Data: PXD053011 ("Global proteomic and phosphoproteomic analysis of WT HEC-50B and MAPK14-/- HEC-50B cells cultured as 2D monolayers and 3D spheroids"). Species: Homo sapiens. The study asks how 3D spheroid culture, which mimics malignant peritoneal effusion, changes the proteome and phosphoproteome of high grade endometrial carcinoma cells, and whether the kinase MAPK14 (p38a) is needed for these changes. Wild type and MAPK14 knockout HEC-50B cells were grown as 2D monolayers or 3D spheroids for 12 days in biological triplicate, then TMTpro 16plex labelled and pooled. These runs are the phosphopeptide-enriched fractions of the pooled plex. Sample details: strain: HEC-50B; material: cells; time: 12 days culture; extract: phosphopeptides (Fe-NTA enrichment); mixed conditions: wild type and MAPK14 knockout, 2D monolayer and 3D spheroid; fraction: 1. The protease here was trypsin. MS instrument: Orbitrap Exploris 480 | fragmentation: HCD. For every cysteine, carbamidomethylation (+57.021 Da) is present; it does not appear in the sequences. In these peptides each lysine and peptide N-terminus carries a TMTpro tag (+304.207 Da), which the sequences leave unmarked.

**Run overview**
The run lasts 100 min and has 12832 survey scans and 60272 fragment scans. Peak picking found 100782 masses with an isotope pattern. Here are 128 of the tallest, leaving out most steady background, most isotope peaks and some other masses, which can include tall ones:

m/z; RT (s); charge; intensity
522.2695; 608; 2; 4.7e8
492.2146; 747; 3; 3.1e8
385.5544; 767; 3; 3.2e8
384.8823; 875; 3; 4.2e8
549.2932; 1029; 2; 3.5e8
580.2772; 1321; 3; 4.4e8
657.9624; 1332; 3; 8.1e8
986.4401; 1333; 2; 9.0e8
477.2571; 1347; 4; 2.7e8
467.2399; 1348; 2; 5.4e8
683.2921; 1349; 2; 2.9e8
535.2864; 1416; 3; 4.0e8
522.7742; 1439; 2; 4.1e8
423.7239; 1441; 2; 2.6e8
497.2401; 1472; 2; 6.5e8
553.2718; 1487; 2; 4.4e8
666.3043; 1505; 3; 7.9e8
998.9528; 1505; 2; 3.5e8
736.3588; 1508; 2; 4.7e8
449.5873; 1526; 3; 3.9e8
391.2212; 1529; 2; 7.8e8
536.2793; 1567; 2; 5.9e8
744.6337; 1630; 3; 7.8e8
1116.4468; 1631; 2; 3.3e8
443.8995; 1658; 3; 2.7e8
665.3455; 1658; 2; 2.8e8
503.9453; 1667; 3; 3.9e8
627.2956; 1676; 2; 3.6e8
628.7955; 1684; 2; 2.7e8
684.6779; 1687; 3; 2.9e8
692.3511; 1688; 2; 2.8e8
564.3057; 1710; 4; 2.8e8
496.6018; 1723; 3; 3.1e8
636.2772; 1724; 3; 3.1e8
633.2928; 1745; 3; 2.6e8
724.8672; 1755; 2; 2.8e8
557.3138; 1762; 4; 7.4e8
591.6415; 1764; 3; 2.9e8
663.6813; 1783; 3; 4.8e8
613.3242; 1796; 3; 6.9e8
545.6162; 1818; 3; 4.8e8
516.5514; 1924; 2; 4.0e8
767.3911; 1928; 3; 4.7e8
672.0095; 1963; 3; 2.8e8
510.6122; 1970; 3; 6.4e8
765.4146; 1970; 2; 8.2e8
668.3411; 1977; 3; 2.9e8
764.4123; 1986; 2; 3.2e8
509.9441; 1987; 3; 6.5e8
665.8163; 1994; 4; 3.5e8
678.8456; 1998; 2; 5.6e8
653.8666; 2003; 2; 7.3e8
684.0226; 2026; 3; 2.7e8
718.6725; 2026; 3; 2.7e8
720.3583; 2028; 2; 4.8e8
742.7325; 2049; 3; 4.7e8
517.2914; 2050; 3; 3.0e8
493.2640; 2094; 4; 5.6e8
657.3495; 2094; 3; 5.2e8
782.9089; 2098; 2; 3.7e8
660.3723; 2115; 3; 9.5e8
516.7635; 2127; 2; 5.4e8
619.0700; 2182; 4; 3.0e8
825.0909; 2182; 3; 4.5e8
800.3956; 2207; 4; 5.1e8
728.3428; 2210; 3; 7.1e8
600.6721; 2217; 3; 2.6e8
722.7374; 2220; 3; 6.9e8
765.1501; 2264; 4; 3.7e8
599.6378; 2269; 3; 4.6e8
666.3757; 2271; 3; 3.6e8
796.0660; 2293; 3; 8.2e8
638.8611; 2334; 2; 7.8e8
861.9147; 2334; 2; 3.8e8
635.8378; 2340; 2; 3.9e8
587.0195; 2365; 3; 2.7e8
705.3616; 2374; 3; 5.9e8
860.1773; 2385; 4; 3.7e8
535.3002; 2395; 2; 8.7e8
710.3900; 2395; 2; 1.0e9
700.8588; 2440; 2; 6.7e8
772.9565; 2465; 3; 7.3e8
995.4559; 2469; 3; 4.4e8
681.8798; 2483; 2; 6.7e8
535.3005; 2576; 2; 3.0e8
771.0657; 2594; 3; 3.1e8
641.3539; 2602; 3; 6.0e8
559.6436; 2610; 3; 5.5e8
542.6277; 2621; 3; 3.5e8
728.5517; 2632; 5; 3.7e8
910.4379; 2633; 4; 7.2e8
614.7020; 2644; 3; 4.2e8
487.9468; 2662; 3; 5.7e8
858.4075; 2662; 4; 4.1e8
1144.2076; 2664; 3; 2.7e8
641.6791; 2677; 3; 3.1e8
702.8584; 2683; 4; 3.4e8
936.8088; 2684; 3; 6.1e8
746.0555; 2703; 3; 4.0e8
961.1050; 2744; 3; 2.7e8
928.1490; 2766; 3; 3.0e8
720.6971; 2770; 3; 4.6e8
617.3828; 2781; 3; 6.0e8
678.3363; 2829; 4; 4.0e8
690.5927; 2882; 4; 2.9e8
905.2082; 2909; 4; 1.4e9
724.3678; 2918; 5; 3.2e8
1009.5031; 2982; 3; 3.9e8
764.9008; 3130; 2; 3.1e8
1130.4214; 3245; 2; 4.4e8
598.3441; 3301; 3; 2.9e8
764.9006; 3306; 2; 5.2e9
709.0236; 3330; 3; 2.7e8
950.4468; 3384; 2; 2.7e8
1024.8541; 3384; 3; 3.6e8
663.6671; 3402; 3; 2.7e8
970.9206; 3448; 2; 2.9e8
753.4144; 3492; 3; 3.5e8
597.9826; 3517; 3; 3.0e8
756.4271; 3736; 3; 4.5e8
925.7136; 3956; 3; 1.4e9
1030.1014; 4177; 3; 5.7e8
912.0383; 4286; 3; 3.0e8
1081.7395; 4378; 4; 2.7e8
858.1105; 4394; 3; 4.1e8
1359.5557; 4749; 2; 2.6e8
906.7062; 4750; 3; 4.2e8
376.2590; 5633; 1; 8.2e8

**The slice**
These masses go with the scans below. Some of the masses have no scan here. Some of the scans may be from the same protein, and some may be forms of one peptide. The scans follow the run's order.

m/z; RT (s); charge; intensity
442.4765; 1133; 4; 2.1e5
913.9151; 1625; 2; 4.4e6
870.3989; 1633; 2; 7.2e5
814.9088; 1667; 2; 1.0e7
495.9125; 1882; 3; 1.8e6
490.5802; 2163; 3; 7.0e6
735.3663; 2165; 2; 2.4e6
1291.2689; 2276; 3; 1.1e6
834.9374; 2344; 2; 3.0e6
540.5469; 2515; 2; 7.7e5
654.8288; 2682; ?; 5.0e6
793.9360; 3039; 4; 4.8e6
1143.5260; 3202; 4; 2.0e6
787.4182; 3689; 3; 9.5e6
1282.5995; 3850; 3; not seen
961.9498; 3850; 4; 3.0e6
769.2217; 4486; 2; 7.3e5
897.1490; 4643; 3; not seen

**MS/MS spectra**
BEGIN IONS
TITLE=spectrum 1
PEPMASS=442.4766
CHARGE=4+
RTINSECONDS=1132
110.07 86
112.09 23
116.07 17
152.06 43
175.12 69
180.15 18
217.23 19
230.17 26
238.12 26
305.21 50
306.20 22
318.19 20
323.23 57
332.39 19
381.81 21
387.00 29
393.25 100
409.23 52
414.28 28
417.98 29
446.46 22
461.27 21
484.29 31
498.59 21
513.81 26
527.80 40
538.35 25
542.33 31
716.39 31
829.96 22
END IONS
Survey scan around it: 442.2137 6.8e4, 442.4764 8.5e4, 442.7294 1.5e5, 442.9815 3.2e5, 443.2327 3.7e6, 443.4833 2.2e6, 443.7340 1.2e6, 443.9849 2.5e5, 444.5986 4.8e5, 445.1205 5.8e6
Peak labels: no ion series assigned
Ranking: not identified

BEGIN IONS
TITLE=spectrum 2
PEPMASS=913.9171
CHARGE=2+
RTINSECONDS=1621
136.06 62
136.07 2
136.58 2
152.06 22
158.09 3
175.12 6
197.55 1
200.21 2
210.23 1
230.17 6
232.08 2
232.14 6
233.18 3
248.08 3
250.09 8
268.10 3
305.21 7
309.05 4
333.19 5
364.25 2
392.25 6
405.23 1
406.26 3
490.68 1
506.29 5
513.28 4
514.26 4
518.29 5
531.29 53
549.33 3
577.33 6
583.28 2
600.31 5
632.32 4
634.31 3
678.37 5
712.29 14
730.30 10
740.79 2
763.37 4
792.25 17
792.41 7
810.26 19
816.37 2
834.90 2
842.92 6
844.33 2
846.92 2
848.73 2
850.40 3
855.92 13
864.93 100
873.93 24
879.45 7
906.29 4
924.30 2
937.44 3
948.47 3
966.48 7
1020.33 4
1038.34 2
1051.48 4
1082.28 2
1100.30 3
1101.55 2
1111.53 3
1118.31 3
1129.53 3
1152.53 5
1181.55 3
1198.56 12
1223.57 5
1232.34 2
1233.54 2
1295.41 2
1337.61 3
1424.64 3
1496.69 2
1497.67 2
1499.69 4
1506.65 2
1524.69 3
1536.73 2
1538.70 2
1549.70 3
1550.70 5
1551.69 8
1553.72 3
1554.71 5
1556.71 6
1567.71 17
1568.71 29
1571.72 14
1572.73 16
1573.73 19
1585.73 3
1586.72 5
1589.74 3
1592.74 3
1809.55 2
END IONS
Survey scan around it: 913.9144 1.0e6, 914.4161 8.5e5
Peak labels: 175.12 -> y1, 232.14 -> y2, 333.19 -> y3, 531.29 -> y5, 392.25 -> b1, 506.29 -> b2, 577.33 -> b3, 678.37 -> b4, 792.41 -> b5, 879.45 -> b6, 966.48 -> b7, 158.09 -> y1-NH3, 513.28 -> y5-H2O, 514.26 -> y5-NH3, 600.31 -> y6-H3PO4, 763.37 -> y7-H3PO4, 844.33 -> y7-NH3, 850.40 -> y8-H3PO4, 937.44 -> y9-H3PO4, 1051.48 -> y10-H3PO4, 1152.53 -> y11-H3PO4, 1223.57 -> y12-H3PO4, 1337.61 -> y13-H3PO4, 948.47 -> b7-H2O, 1111.53 -> b8-H2O, 1198.56 -> b9-H3PO4, 364.25 -> a1, 549.33 -> a3, 864.93 -> precursor-H3PO4^2, 305.21 -> cleaved tag
Ranking:
  SNATNSSYS[Phospho]PTTGR [0.99]
Protein: Rho guanine nucleotide exchange factor TIAM1 (TIAM1, Q13009)

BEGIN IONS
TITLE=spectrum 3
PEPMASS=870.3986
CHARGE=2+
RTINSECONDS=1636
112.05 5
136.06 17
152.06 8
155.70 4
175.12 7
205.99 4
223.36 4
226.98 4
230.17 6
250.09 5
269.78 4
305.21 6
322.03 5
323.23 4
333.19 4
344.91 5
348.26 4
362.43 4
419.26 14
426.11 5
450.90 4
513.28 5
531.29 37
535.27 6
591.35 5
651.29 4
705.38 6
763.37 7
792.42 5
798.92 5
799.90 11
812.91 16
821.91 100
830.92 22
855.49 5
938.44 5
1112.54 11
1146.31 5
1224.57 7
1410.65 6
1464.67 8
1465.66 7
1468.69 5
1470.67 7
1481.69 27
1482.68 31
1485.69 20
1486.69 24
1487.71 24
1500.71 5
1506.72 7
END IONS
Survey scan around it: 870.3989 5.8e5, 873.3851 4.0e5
Relative to scan 2, the neutral mass is about 87.04 Da lighter. Recurring here: that scan's y1, y3 and y5. Shifted by that mass: that scan's b2 to 419.26 (b1 here), b4 to 591.35 (b3 here), b5 to 705.38 (b4 here), b6 to 792.42 (b5 here).
Peak labels: 175.12 -> y1, 333.19 -> y3, 531.29 -> y5, 419.26 -> b1, 591.35 -> b3, 705.38 -> b4, 792.42 -> b5, 513.28 -> y5-H2O, 763.37 -> y7-H3PO4, 305.21 -> cleaved tag
Ranking:
  NATNSSYS[Phospho]PTTGR [0.95]
Protein: Rho guanine nucleotide exchange factor TIAM1 (TIAM1, Q13009)

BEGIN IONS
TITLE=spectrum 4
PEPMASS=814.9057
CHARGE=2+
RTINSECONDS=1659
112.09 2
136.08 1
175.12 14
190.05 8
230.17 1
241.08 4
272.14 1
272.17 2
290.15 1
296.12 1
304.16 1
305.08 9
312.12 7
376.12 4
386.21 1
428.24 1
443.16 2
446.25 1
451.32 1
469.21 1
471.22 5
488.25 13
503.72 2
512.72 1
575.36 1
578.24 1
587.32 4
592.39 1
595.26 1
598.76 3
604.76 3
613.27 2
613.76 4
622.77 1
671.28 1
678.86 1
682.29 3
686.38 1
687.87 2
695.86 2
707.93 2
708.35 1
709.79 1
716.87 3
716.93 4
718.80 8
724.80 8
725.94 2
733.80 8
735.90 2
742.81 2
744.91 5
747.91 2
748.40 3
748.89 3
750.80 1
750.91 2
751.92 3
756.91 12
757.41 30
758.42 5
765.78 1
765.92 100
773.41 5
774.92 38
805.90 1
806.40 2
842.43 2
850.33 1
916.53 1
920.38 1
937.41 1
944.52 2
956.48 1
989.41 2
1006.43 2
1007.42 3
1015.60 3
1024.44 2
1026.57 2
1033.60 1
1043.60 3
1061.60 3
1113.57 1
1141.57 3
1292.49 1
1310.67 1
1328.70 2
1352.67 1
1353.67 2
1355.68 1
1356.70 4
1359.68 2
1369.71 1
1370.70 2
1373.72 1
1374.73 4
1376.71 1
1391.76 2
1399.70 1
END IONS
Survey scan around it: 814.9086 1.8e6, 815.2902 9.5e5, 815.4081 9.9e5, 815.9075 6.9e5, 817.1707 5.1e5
Peak labels: 175.12 -> y1, 304.16 -> y2, 488.25 -> y4, 587.32 -> y5, 686.38 -> y6, 773.41 -> y7, 575.36 -> b2, 1141.57 -> b7, 471.22 -> y4-NH3, 842.43 -> y8-H3PO4, 956.48 -> y9-H3PO4, 758.42 -> b4-H3PO4, 944.52 -> b6-H3PO4, 1043.60 -> b7-H3PO4, 678.86 -> b10-H3PO4^2, 1113.57 -> a7, 765.92 -> precursor-H3PO4^2, 805.90 -> precursor-H2O^2, 806.40 -> precursor-NH3^2, 112.09 -> imm(R-NH3)
Ranking:
  NRNS[Phospho]SVVPSER [0.99]
Protein: Receptor-type tyrosine-protein phosphatase gamma (PTPRG, P23470)

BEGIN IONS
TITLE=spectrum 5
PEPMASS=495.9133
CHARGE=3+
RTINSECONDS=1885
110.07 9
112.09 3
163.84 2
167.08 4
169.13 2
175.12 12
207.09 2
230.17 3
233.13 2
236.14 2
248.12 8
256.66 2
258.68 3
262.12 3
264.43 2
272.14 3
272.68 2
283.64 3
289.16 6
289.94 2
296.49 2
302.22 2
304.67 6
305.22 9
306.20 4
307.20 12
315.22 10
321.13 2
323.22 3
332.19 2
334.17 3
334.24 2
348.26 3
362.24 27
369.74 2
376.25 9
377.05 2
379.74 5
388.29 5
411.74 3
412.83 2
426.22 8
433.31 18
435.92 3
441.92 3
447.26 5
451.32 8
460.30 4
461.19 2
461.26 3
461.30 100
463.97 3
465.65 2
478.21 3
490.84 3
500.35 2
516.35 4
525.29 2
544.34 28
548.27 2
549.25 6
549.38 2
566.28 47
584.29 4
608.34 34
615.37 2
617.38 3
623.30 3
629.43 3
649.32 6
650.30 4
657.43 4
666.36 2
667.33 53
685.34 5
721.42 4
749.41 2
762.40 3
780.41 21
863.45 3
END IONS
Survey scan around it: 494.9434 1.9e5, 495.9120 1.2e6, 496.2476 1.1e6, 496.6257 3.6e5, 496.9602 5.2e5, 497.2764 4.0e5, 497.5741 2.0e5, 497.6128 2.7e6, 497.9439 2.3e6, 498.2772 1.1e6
Peak labels: 175.12 -> y1, 289.16 -> y2, 426.22 -> y3, 362.24 -> b1, 461.30 -> b2, 608.34 -> b3, 721.42 -> b4, 272.14 -> y2-NH3, 248.12 -> y4-H3PO4^2, 566.28 -> y5-H3PO4, 283.64 -> y5-H3PO4^2, 667.33 -> y6-H3PO4, 334.17 -> y6-H3PO4^2, 780.41 -> y7-H3PO4, 544.34 -> b3-CH4SO, 657.43 -> b4-CH4SO, 334.24 -> a1, 433.31 -> a2, 110.07 -> imm(H), 112.09 -> imm(R-NH3), 305.22 -> cleaved tag
Ranking:
  GVM[Oxidation]ITAS[Phospho]HNR [0.99]
Protein: Glucose 1,6-bisphosphate synthase (PGM2L1, Q6PCE3)

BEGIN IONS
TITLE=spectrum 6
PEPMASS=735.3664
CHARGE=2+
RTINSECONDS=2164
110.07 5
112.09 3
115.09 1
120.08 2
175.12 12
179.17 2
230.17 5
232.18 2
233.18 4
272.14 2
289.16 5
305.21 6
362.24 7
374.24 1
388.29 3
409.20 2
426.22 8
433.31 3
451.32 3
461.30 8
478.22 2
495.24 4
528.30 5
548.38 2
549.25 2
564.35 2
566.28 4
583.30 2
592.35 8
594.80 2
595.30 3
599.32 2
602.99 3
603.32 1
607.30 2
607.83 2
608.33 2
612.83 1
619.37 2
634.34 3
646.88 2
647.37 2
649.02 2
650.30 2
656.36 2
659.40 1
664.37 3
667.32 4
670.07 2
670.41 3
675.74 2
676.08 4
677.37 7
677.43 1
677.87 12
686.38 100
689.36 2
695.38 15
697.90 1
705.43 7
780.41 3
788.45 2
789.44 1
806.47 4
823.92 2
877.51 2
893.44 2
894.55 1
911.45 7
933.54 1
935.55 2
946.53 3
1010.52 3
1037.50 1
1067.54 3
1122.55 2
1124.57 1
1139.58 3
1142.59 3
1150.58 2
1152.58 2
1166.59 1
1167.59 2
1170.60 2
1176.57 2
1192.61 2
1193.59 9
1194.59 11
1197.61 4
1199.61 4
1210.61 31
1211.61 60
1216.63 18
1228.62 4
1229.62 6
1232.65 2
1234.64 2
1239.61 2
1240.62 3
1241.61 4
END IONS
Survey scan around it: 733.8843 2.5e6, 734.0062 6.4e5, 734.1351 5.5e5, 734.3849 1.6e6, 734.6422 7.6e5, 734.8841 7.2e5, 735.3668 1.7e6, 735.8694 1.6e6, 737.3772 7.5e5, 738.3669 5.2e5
Compared with scan 5, the neutral mass is about 16.00 Da lighter. Recurring here: that scan's b1, b2, y1, y2 and y3. Shifted by that mass: that scan's b3 to 592.35, b4 to 705.43.
Peak labels: 175.12 -> y1, 289.16 -> y2, 426.22 -> y3, 362.24 -> b1, 461.30 -> b2, 592.35 -> b3, 705.43 -> b4, 806.47 -> b5, 877.51 -> b6, 272.14 -> y2-NH3, 409.20 -> y3-NH3, 495.24 -> y4-H3PO4, 566.28 -> y5-H3PO4, 667.32 -> y6-H3PO4, 780.41 -> y7-H3PO4, 911.45 -> y8-H3PO4, 1010.52 -> y9-H3PO4, 946.53 -> b7-H3PO4, 599.32 -> b9-H3PO4^2, 433.31 -> a2, 564.35 -> a3, 677.43 -> a4, 686.38 -> precursor-H3PO4^2, 110.07 -> imm(H), 112.09 -> imm(R-NH3), 305.21 -> cleaved tag
Ranking:
  GVMITAS[Phospho]HNR [0.99]
Protein: Glucose 1,6-bisphosphate synthase (PGM2L1, Q6PCE3)

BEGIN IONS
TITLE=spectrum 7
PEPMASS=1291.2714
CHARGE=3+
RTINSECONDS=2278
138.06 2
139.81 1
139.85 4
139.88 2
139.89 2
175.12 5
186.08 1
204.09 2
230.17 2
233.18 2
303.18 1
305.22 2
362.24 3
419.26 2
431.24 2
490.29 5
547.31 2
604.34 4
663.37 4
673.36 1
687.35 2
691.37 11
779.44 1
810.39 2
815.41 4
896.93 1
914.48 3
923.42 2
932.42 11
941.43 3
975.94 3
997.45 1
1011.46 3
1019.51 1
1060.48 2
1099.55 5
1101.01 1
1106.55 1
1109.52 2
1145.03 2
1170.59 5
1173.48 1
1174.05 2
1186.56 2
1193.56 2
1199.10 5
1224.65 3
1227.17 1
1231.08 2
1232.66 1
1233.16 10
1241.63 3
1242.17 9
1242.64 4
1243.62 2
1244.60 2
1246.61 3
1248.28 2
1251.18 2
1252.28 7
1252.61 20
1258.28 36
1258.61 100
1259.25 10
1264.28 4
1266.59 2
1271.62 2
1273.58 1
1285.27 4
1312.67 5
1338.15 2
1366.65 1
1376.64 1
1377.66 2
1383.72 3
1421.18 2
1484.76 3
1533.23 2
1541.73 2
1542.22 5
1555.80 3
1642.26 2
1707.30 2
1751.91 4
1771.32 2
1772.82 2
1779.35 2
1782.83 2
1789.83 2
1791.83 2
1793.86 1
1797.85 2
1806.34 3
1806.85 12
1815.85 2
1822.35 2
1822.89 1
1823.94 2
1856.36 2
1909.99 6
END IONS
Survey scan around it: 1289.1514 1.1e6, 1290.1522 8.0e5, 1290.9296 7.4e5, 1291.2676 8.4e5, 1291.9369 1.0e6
Peak labels: 175.12 -> y1, 303.18 -> y2, 431.24 -> y3, 687.35 -> y5, 815.41 -> y6, 914.48 -> y7, 1099.55 -> y9, 1170.59 -> y10, 1241.63 -> y11, 1312.67 -> y12, 1383.72 -> y13, 1484.76 -> y14, 1555.80 -> y15, 1751.91 -> y17, 1909.99 -> y19, 1199.10 -> y23^2, 362.24 -> b1, 419.26 -> b2, 490.29 -> b3, 547.31 -> b4, 604.34 -> b5, 691.37 -> b6, 1019.51 -> b10, 1106.55 -> b11, 1273.58 -> y24-H2O^2, 1377.66 -> y28-H3PO4^2, 1421.18 -> y29-H3PO4^2, 1541.73 -> y32-H3PO4^2, 1642.26 -> y35-H3PO4^2, 673.36 -> b6-H2O, 1376.64 -> b15-H3PO4, 810.39 -> b17-H3PO4^2, 932.42 -> b19-H3PO4^2, 975.94 -> b20-H3PO4^2, 1011.46 -> b21-H3PO4^2, 1109.52 -> b23-H3PO4^2, 1145.03 -> b24-H3PO4^2, 1231.08 -> b26-H3PO4^2, 1266.59 -> b27-H3PO4^2, 663.37 -> a6, 1258.28 -> precursor-H3PO4^3, 1285.27 -> precursor-NH3^3, 305.22 -> cleaved tag, 1242.64 -> y11+i, 1258.61 -> precursor-H3PO4^3+i, 1542.22 -> y32-H3PO4^2+i
Ranking:
  GGAGGSPGSSSGSGS[Phospho]SREDSAPVATAAAAGQVQQQQQR as its M+1 isotope [0.50]
  GGAGGSPGSSSGS[Phospho]GSSREDSAPVATAAAAGQVQQQQQR as its M+1 isotope [0.35]
  GGAGGSPGSSS[Phospho]GSGSSREDSAPVATAAAAGQVQQQQQR as its M+1 isotope [0.05]
Positional isomers that this scan does not fully resolve.
Protein: Protein phosphatase 1 regulatory subunit 14C (PPP1R14C, Q8TAE6)

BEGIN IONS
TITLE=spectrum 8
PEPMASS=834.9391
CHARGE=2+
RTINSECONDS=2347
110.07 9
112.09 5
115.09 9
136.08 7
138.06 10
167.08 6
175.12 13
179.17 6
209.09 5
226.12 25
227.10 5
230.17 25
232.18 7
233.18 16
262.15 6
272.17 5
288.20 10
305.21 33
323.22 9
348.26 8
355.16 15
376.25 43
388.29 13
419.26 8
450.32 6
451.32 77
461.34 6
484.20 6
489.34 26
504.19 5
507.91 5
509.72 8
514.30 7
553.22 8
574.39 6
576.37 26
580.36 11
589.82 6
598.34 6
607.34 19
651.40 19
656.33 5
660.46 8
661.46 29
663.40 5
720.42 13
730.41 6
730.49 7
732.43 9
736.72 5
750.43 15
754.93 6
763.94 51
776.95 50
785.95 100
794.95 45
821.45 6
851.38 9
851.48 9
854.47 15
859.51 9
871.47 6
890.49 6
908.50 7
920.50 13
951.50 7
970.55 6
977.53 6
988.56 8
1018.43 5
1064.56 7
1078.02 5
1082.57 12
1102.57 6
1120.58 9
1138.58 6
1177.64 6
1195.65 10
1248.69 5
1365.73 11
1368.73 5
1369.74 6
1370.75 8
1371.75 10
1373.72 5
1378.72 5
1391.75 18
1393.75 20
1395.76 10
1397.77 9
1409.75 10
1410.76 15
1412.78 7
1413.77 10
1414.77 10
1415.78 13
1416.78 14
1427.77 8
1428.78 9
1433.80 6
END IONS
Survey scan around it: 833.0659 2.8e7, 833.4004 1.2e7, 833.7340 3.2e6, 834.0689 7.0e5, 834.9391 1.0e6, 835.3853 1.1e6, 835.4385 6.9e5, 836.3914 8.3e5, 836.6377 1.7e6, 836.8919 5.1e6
Peak labels: 451.32 -> y1, 580.36 -> y2, 651.40 -> y3, 376.25 -> b1, 489.34 -> b2, 576.37 -> b3, 663.40 -> b4, 750.43 -> b5, 851.48 -> b6, 720.42 -> y4-H3PO4, 908.50 -> y6-H3PO4, 1082.57 -> y8-H3PO4, 1195.65 -> y9-H3PO4, 732.43 -> b5-H2O, 920.50 -> b7-H3PO4, 1120.58 -> b9-H3PO4, 348.26 -> a1, 461.34 -> a2, 785.95 -> precursor-H3PO4^2, 305.21 -> cleaved tag
Ranking:
  ALSSSTS[Phospho]AEK [0.99]
Protein: Etoposide-induced protein 2.4 homolog (EI24, O14681)

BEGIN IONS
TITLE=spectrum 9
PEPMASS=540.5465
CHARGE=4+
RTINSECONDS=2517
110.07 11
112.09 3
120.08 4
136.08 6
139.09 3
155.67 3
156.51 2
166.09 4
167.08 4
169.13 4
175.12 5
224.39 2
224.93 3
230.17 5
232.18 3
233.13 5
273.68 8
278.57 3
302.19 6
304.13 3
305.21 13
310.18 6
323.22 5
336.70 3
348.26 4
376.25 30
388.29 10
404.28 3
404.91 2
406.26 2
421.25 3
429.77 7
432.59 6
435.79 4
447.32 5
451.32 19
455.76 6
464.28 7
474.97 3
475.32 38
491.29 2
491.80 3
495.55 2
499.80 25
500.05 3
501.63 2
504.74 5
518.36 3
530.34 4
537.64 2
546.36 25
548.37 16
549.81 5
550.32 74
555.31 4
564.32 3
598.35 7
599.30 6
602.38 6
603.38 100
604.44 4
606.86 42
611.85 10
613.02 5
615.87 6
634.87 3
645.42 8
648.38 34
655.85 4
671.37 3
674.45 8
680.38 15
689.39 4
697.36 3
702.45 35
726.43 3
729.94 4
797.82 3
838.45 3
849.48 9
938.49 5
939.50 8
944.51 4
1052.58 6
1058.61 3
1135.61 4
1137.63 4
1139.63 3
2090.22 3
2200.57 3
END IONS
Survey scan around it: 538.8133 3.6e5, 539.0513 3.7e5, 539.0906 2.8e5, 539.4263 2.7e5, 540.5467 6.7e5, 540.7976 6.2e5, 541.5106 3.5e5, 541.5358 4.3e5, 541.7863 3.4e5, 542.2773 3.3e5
Peak labels: 451.32 -> y1, 429.77 -> y4^2, 599.30 -> y7^2, 655.85 -> y8^2, 376.25 -> b1, 475.32 -> b2, 546.36 -> b3, 603.38 -> b4, 702.45 -> b5, 849.48 -> b6, 421.25 -> y4-NH3^2, 464.28 -> y5-H3PO4^2, 499.80 -> y6-H3PO4^2, 550.32 -> y7-H3PO4^2, 606.86 -> y8-H3PO4^2, 680.38 -> y9-H3PO4^2, 348.26 -> a1, 447.32 -> a2, 518.36 -> a3, 674.45 -> a5, 304.13 -> GVM[Oxidation] internal, 110.07 -> imm(H), 112.09 -> imm(R-NH3), 305.21 -> cleaved tag
Ranking:
  AVAGVM[Oxidation]ITAS[Phospho]HNRK [0.99]
Protein: Glucose 1,6-bisphosphate synthase (PGM2L1, Q6PCE3)

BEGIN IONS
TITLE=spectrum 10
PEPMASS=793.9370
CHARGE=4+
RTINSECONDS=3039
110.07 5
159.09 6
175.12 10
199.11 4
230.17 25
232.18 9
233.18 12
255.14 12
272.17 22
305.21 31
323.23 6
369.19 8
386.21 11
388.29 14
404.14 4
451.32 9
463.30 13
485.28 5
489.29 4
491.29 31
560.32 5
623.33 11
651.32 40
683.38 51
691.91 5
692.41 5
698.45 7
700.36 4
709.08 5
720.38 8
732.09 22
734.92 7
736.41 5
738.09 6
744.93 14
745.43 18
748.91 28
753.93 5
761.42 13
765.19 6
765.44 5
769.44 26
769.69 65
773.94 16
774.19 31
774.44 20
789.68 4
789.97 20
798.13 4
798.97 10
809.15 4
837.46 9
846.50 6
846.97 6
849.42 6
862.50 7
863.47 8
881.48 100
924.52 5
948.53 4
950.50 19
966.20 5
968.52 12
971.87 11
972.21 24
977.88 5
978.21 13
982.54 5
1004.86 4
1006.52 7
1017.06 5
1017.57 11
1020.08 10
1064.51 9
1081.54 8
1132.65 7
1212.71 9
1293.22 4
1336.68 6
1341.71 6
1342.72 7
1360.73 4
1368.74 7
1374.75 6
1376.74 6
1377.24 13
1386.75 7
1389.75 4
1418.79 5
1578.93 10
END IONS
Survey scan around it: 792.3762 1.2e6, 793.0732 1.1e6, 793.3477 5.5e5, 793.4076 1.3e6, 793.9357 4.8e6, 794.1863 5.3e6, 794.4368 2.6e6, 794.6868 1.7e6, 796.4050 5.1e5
Peak labels: 175.12 -> y1, 272.17 -> y2, 386.21 -> y3, 485.28 -> y4, 683.38 -> y6, 881.48 -> y8, 1341.71 -> y18^2, 491.29 -> b1, 651.32 -> b2, 849.42 -> b4, 1064.51 -> b6, 748.91 -> b7^2, 846.97 -> b9^2, 709.08 -> b10^3, 255.14 -> y2-NH3, 369.19 -> y3-NH3, 863.47 -> y8-H2O, 950.50 -> y9-H3PO4, 691.91 -> y10-H3PO4^2, 1578.93 -> y12-H3PO4, 789.97 -> y12-H3PO4^2, 1212.71 -> y17-H3PO4^2, 463.30 -> a1, 623.33 -> a2, 720.38 -> a3, 769.44 -> precursor-H3PO4^4, 789.68 -> precursor-NH3^4, 199.11 -> PT internal, 846.50 -> PTTNK internal, 159.09 -> imm(W), 305.21 -> cleaved tag, 692.41 -> y10-H3PO4^2+i, 769.69 -> precursor-H3PO4^4+i
Ranking:
  WCPTTNKPVKS[Phospho]PTPTVNPR [0.98]
Protein: HMG box transcription factor BBX (BBX, Q8WY36)

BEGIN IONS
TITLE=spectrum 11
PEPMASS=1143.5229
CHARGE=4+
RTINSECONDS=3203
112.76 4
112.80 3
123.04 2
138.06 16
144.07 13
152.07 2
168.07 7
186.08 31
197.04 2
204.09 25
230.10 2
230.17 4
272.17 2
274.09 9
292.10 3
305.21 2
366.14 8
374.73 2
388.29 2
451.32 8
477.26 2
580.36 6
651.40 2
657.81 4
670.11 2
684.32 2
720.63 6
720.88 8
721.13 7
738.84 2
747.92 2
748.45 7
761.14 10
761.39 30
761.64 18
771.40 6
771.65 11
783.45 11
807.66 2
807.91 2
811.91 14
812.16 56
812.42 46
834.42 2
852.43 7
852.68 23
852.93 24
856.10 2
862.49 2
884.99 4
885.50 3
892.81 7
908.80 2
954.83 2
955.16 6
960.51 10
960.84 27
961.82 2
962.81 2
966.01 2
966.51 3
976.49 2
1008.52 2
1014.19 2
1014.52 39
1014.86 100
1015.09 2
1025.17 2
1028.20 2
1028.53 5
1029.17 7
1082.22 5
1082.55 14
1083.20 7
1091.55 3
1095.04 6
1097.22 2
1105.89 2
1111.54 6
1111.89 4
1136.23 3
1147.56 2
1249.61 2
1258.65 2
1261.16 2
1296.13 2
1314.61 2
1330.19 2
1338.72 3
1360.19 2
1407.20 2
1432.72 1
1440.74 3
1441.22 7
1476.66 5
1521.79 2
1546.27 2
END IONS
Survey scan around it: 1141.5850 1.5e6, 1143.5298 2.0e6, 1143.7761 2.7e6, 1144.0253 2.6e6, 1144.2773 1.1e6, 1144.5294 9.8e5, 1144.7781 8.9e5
Peak labels: 451.32 -> y1, 580.36 -> y2, 651.40 -> y3, 748.45 -> y4, 374.73 -> y4^2, 862.49 -> y5, 783.45 -> y11^2, 477.26 -> b2, 1111.54 -> b7, 807.91 -> b11^2, 138.06 -> HexNAc fragment oxonium, 144.07 -> HexNAc fragment oxonium, 168.07 -> HexNAc-2H2O oxonium, 186.08 -> HexNAc-H2O oxonium, 204.09 -> HexNAc oxonium, 274.09 -> NeuAc-H2O oxonium, 292.10 -> NeuAc oxonium, 366.14 -> HexHexNAc oxonium, 720.63 -> Y1^4, 892.81 -> Y0^3, 960.51 -> Y1^3, 1338.72 -> Y0^2, 305.21 -> cleaved tag, 720.88 -> Y1^4+i, 721.13 -> Y1^4+2i, 960.84 -> Y1^3+i
Ranking:
  GDRFSEDSRFITVNPAEK with O-linked sugar of composition HexNAc2Hex2NeuAc4 (+1894.646 Da) (unlocalised) [0.90]
Protein: Receptor-type tyrosine-protein phosphatase gamma (PTPRG, P23470)

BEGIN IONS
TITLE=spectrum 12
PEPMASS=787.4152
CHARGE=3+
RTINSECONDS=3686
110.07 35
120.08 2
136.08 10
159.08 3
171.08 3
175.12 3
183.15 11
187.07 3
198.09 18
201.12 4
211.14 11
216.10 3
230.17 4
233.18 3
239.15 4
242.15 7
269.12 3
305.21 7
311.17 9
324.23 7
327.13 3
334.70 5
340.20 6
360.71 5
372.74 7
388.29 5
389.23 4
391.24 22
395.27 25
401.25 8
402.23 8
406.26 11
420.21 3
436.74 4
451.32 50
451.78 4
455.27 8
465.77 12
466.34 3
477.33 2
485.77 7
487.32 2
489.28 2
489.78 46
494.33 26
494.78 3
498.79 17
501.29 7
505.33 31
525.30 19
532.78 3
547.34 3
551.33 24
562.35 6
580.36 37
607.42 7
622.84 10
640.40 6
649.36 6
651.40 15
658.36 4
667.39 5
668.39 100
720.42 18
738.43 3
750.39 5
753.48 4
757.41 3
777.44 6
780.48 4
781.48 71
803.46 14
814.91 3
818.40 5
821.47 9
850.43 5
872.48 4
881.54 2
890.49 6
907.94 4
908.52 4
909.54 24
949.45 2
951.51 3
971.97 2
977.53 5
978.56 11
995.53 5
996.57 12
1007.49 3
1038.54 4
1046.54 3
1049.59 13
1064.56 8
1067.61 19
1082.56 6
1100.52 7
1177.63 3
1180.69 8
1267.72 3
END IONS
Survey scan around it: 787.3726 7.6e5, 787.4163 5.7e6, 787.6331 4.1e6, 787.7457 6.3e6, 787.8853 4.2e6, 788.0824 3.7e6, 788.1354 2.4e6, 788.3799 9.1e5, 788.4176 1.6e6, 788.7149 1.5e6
Against scan 8, the neutral mass is about 691.36 Da heavier. The peaks in common include that scan's y1, y2 and y3. Shifted by that mass: scan 8's b1 to 1067.61 (b7 here), b2 to 1180.69 (b8 here), b3 to 1267.72 (b9 here).
Peak labels: 451.32 -> y1, 580.36 -> y2, 651.40 -> y3, 818.40 -> y4, 406.26 -> b1, 505.33 -> b2, 668.39 -> b3, 781.48 -> b4, 909.54 -> b5, 996.57 -> b6, 1067.61 -> b7, 1180.69 -> b8, 1267.72 -> b9, 562.35 -> y2-H2O, 720.42 -> y4-H3PO4, 360.71 -> y4-H3PO4^2, 821.47 -> y5-H3PO4, 995.53 -> y7-H3PO4, 1082.56 -> y8-H3PO4, 487.32 -> b2-H2O, 978.56 -> b6-H2O, 1049.59 -> b7-H2O, 477.33 -> a2, 640.40 -> a3, 753.48 -> a4, 881.54 -> a5, 159.08 -> SA internal, 198.09 -> QS-H2O internal, 201.12 -> LS internal, 216.10 -> QS internal, 242.15 -> LQ internal, 136.08 -> imm(Y), 305.21 -> cleaved tag
Ranking:
  TVYLQSALSSSTS[Phospho]AEK [0.95]
Protein: Etoposide-induced protein 2.4 homolog (EI24, O14681)

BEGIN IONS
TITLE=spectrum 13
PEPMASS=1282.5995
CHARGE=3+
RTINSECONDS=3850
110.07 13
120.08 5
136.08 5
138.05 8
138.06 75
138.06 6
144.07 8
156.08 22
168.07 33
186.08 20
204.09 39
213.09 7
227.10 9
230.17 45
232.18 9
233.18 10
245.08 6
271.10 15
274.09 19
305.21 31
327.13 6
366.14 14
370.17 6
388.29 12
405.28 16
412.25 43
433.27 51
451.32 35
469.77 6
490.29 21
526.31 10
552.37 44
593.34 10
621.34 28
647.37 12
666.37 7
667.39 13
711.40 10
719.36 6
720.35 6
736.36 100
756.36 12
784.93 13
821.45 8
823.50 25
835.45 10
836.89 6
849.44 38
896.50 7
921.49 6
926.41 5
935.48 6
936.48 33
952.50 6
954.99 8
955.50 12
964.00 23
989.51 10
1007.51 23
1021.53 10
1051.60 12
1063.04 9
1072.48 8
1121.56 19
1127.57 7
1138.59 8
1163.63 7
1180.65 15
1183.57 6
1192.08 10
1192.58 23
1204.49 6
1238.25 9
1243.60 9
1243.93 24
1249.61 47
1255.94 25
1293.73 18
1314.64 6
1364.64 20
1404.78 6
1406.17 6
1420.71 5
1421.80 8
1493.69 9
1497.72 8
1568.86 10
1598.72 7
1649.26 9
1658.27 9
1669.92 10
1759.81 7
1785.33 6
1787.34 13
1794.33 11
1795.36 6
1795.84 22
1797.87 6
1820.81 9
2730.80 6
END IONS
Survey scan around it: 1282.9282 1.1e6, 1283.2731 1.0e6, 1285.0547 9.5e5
Peak labels: 451.32 -> y1, 552.37 -> y2, 667.39 -> y3, 823.50 -> y4, 412.25 -> y4^2, 469.77 -> y5^2, 1051.60 -> y6, 526.31 -> y6^2, 1180.65 -> y7, 1293.73 -> y8, 647.37 -> y8^2, 1421.80 -> y9, 711.40 -> y9^2, 1568.86 -> y10, 784.93 -> y10^2, 1669.92 -> y11, 835.45 -> y11^2, 964.00 -> y13^2, 433.27 -> b1, 490.29 -> b2, 621.34 -> b3, 736.36 -> b4, 849.44 -> b5, 936.48 -> b6, 1007.51 -> b7, 1121.56 -> b8, 1249.61 -> b9, 1364.64 -> b10, 1493.69 -> b11, 921.49 -> y5-NH3, 1163.63 -> y7-NH3, 1404.78 -> y9-NH3, 954.99 -> y13-H2O^2, 955.50 -> y13-NH3^2, 1063.04 -> y15-H3PO4^2, 1127.57 -> y16-H3PO4^2, 1192.08 -> y17-H3PO4^2, 1406.17 -> y21-H3PO4^2, 989.51 -> b7-H2O, 1820.81 -> b14-H3PO4, 405.28 -> a1, 593.34 -> a3, 821.45 -> a5, 245.08 -> DE internal, 120.08 -> imm(F), 305.21 -> cleaved tag, 1192.58 -> y17-H3PO4^2+i
Ranking:
  QGMDLSANQDEET[Phospho]DQETFQLEIDRDTK as its M+1 isotope [0.99]
Protein: Fascin (FSCN1, Q16658)

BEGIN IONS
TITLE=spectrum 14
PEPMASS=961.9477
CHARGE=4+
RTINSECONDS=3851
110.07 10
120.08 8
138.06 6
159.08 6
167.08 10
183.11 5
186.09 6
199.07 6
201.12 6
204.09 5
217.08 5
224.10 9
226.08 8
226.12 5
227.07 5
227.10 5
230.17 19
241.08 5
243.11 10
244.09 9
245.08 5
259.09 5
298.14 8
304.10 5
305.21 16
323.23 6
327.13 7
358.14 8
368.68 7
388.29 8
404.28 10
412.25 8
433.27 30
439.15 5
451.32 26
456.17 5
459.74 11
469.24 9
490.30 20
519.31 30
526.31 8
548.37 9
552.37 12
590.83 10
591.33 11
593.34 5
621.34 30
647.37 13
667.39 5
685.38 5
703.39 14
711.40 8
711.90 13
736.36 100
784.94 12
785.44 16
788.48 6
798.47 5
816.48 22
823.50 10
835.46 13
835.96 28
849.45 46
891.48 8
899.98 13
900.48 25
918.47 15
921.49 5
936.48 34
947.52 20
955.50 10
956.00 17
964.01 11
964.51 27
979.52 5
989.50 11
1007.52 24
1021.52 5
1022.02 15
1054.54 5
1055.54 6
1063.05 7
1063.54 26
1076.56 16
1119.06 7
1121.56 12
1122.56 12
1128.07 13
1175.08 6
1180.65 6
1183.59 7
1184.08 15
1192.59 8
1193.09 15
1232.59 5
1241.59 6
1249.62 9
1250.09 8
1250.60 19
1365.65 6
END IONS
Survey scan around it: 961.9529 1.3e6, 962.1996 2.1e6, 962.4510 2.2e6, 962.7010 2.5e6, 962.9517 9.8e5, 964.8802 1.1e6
Peak labels: 451.32 -> y1, 552.37 -> y2, 667.39 -> y3, 823.50 -> y4, 412.25 -> y4^2, 526.31 -> y6^2, 1180.65 -> y7, 590.83 -> y7^2, 647.37 -> y8^2, 711.40 -> y9^2, 784.94 -> y10^2, 835.46 -> y11^2, 899.98 -> y12^2, 964.01 -> y13^2, 1021.52 -> y14^2, 433.27 -> b1, 490.30 -> b2, 621.34 -> b3, 736.36 -> b4, 849.45 -> b5, 936.48 -> b6, 1007.52 -> b7, 1121.56 -> b8, 1249.62 -> b9, 921.49 -> y5-NH3, 955.50 -> y13-NH3^2, 1063.05 -> y15-H3PO4^2, 918.47 -> b6-H2O, 989.50 -> b7-H2O, 1232.59 -> b9-NH3, 593.34 -> a3, 979.52 -> a7, 159.08 -> SA internal, 183.11 -> LS-H2O internal, 186.09 -> AN internal, 199.07 -> DT-H2O internal, 201.12 -> LS internal, 217.08 -> DT internal, 227.07 -> DE-H2O internal, 241.08 -> EE-H2O internal, 243.11 -> NQ internal, 244.09 -> QD internal, 245.08 -> DE internal, 259.09 -> EE internal, 304.10 -> GMD internal, 358.14 -> NQD internal, 120.08 -> imm(F), 305.21 -> cleaved tag, 591.33 -> y7^2+i, 711.90 -> y9^2+i, 785.44 -> y10^2+i, 900.48 -> y12^2+i, 956.00 -> y13-NH3^2+i, 1122.56 -> b8+i
Ranking:
  QGMDLSANQDEET[Phospho]DQETFQLEIDRDTK [0.99]
Protein: Fascin (FSCN1, Q16658)

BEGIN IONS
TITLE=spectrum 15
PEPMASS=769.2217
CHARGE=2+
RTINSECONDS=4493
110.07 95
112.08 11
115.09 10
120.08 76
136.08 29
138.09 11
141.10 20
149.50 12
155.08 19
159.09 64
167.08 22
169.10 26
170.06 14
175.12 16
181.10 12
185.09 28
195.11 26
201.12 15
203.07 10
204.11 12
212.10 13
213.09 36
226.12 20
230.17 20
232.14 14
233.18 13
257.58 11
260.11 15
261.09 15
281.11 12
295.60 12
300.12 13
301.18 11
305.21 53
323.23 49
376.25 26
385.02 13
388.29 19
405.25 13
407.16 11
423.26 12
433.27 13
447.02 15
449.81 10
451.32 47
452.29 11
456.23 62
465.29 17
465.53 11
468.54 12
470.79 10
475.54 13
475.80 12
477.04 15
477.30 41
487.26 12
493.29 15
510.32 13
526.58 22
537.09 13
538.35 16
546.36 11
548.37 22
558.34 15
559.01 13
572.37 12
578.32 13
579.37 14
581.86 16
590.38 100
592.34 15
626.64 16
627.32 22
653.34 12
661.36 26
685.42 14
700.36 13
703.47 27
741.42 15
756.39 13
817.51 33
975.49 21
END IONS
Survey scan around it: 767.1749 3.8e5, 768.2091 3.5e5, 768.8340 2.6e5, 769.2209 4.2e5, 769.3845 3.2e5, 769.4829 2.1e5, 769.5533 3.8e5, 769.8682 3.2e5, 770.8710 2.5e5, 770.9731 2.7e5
Peak labels: no ion series assigned
Ranking: no reliable match

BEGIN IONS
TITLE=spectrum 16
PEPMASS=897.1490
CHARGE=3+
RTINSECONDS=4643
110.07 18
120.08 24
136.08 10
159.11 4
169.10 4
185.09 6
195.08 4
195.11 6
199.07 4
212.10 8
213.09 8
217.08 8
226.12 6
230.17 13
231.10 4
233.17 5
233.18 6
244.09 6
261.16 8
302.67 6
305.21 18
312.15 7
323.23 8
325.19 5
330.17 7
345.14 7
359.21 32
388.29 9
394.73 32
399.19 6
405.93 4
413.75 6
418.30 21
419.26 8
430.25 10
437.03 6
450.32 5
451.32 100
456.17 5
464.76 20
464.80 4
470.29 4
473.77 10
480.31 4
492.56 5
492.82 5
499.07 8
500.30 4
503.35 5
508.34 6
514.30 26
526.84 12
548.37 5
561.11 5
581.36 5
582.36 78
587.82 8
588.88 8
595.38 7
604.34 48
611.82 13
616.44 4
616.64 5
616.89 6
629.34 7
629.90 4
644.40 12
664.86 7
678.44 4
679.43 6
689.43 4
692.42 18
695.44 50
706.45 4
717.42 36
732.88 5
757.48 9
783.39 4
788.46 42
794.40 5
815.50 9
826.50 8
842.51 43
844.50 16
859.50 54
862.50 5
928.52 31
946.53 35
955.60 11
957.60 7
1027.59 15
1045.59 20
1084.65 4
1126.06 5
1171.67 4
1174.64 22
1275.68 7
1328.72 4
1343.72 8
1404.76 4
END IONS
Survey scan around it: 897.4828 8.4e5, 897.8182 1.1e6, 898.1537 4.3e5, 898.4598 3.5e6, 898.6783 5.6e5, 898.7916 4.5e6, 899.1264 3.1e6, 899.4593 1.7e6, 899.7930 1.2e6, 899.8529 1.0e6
Peak labels: 451.32 -> y1, 582.36 -> y2, 695.44 -> y3, 842.51 -> y4, 955.60 -> y5, 1084.65 -> y6, 1171.67 -> y7, 1343.72 -> y9, 419.26 -> b1, 604.34 -> b3, 717.42 -> b4, 788.46 -> b5, 859.50 -> b6, 946.53 -> b7, 1045.59 -> b8, 1174.64 -> b9, 1275.68 -> b10, 928.52 -> b7-H2O, 1027.59 -> b8-H2O, 1328.72 -> b11-H2O, 689.43 -> a4, 199.07 -> SE-H2O internal, 213.09 -> ET-H2O internal, 217.08 -> SE internal, 231.10 -> ET internal, 233.17 -> LF-CO internal, 244.09 -> AGD internal, 261.16 -> LF internal, 312.15 -> VET-H2O internal, 330.17 -> VET internal, 345.14 -> TAGD internal, 120.08 -> imm(F), 305.21 -> cleaved tag
Ranking:
  NGQLAASVETAGDSELFLMK [0.99]
Protein: Fascin (FSCN1, Q16658)

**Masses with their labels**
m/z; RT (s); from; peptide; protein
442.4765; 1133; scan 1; unlabelled; -
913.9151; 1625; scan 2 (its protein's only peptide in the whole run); SNATNSSYS[Phospho]PTTGR; TIAM1 (rests on one peptide)
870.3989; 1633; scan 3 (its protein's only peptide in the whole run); NATNSSYS[Phospho]PTTGR; TIAM1 (rests on one peptide)
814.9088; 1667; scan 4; NRNS[Phospho]SVVPSER; PTPRG
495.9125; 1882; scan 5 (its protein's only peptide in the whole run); GVM[Oxidation]ITAS[Phospho]HNR; PGM2L1 (rests on one peptide)
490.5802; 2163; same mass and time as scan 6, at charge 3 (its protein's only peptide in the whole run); GVMITAS[Phospho]HNR; PGM2L1 (rests on one peptide)
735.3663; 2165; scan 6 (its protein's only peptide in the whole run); GVMITAS[Phospho]HNR; PGM2L1 (rests on one peptide)
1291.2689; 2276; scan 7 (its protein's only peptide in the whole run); GGAGGSPGSSSGSGS[Phospho]SREDSAPVATAAAAGQVQQQQQR as its M+1 isotope (site uncertain); PPP1R14C (rests on one peptide)
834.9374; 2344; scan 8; ALSSSTS[Phospho]AEK; EI24
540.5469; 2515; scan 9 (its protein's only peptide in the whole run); AVAGVM[Oxidation]ITAS[Phospho]HNRK; PGM2L1 (rests on one peptide)
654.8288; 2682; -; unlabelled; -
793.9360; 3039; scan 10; WCPTTNKPVKS[Phospho]PTPTVNPR; BBX
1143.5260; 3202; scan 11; GDRFSEDSRFITVNPAEK, carrying O-linked sugar of composition HexNAc2Hex2NeuAc4 (+1894.646 Da) at an undetermined site; PTPRG
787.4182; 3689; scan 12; TVYLQSALSSSTS[Phospho]AEK; EI24
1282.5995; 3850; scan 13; QGMDLSANQDEET[Phospho]DQETFQLEIDRDTK as its M+1 isotope; FSCN1
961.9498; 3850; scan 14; QGMDLSANQDEET[Phospho]DQETFQLEIDRDTK; FSCN1
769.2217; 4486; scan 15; unlabelled; -
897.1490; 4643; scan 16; NGQLAASVETAGDSELFLMK; FSCN1

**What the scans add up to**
- Scans 2 and 3: 2 peptides of Rho guanine nucleotide exchange factor TIAM1 (TIAM1, Q13009). These scans cover residues 350-363 of its 1591 residues.
- Scans 4 and 11: 2 peptides of Receptor-type tyrosine-protein phosphatase gamma (PTPRG, P23470). These scans cover residues 704-721 and 1179-1189 of its 1445 residues.
- Scans 5, 6 and 9: 2 peptides of Glucose 1,6-bisphosphate synthase (PGM2L1, Q6PCE3). These scans cover residues 166-179 of its 622 residues.
- Scans 8 and 12: 2 peptides of Etoposide-induced protein 2.4 homolog (EI24, O14681). These scans cover residues 308-323 of its 340 residues.
- Scans 13, 14 and 16: 2 peptides of Fascin (FSCN1, Q16658). These scans cover residues 277-303 and 360-379 of its 493 residues.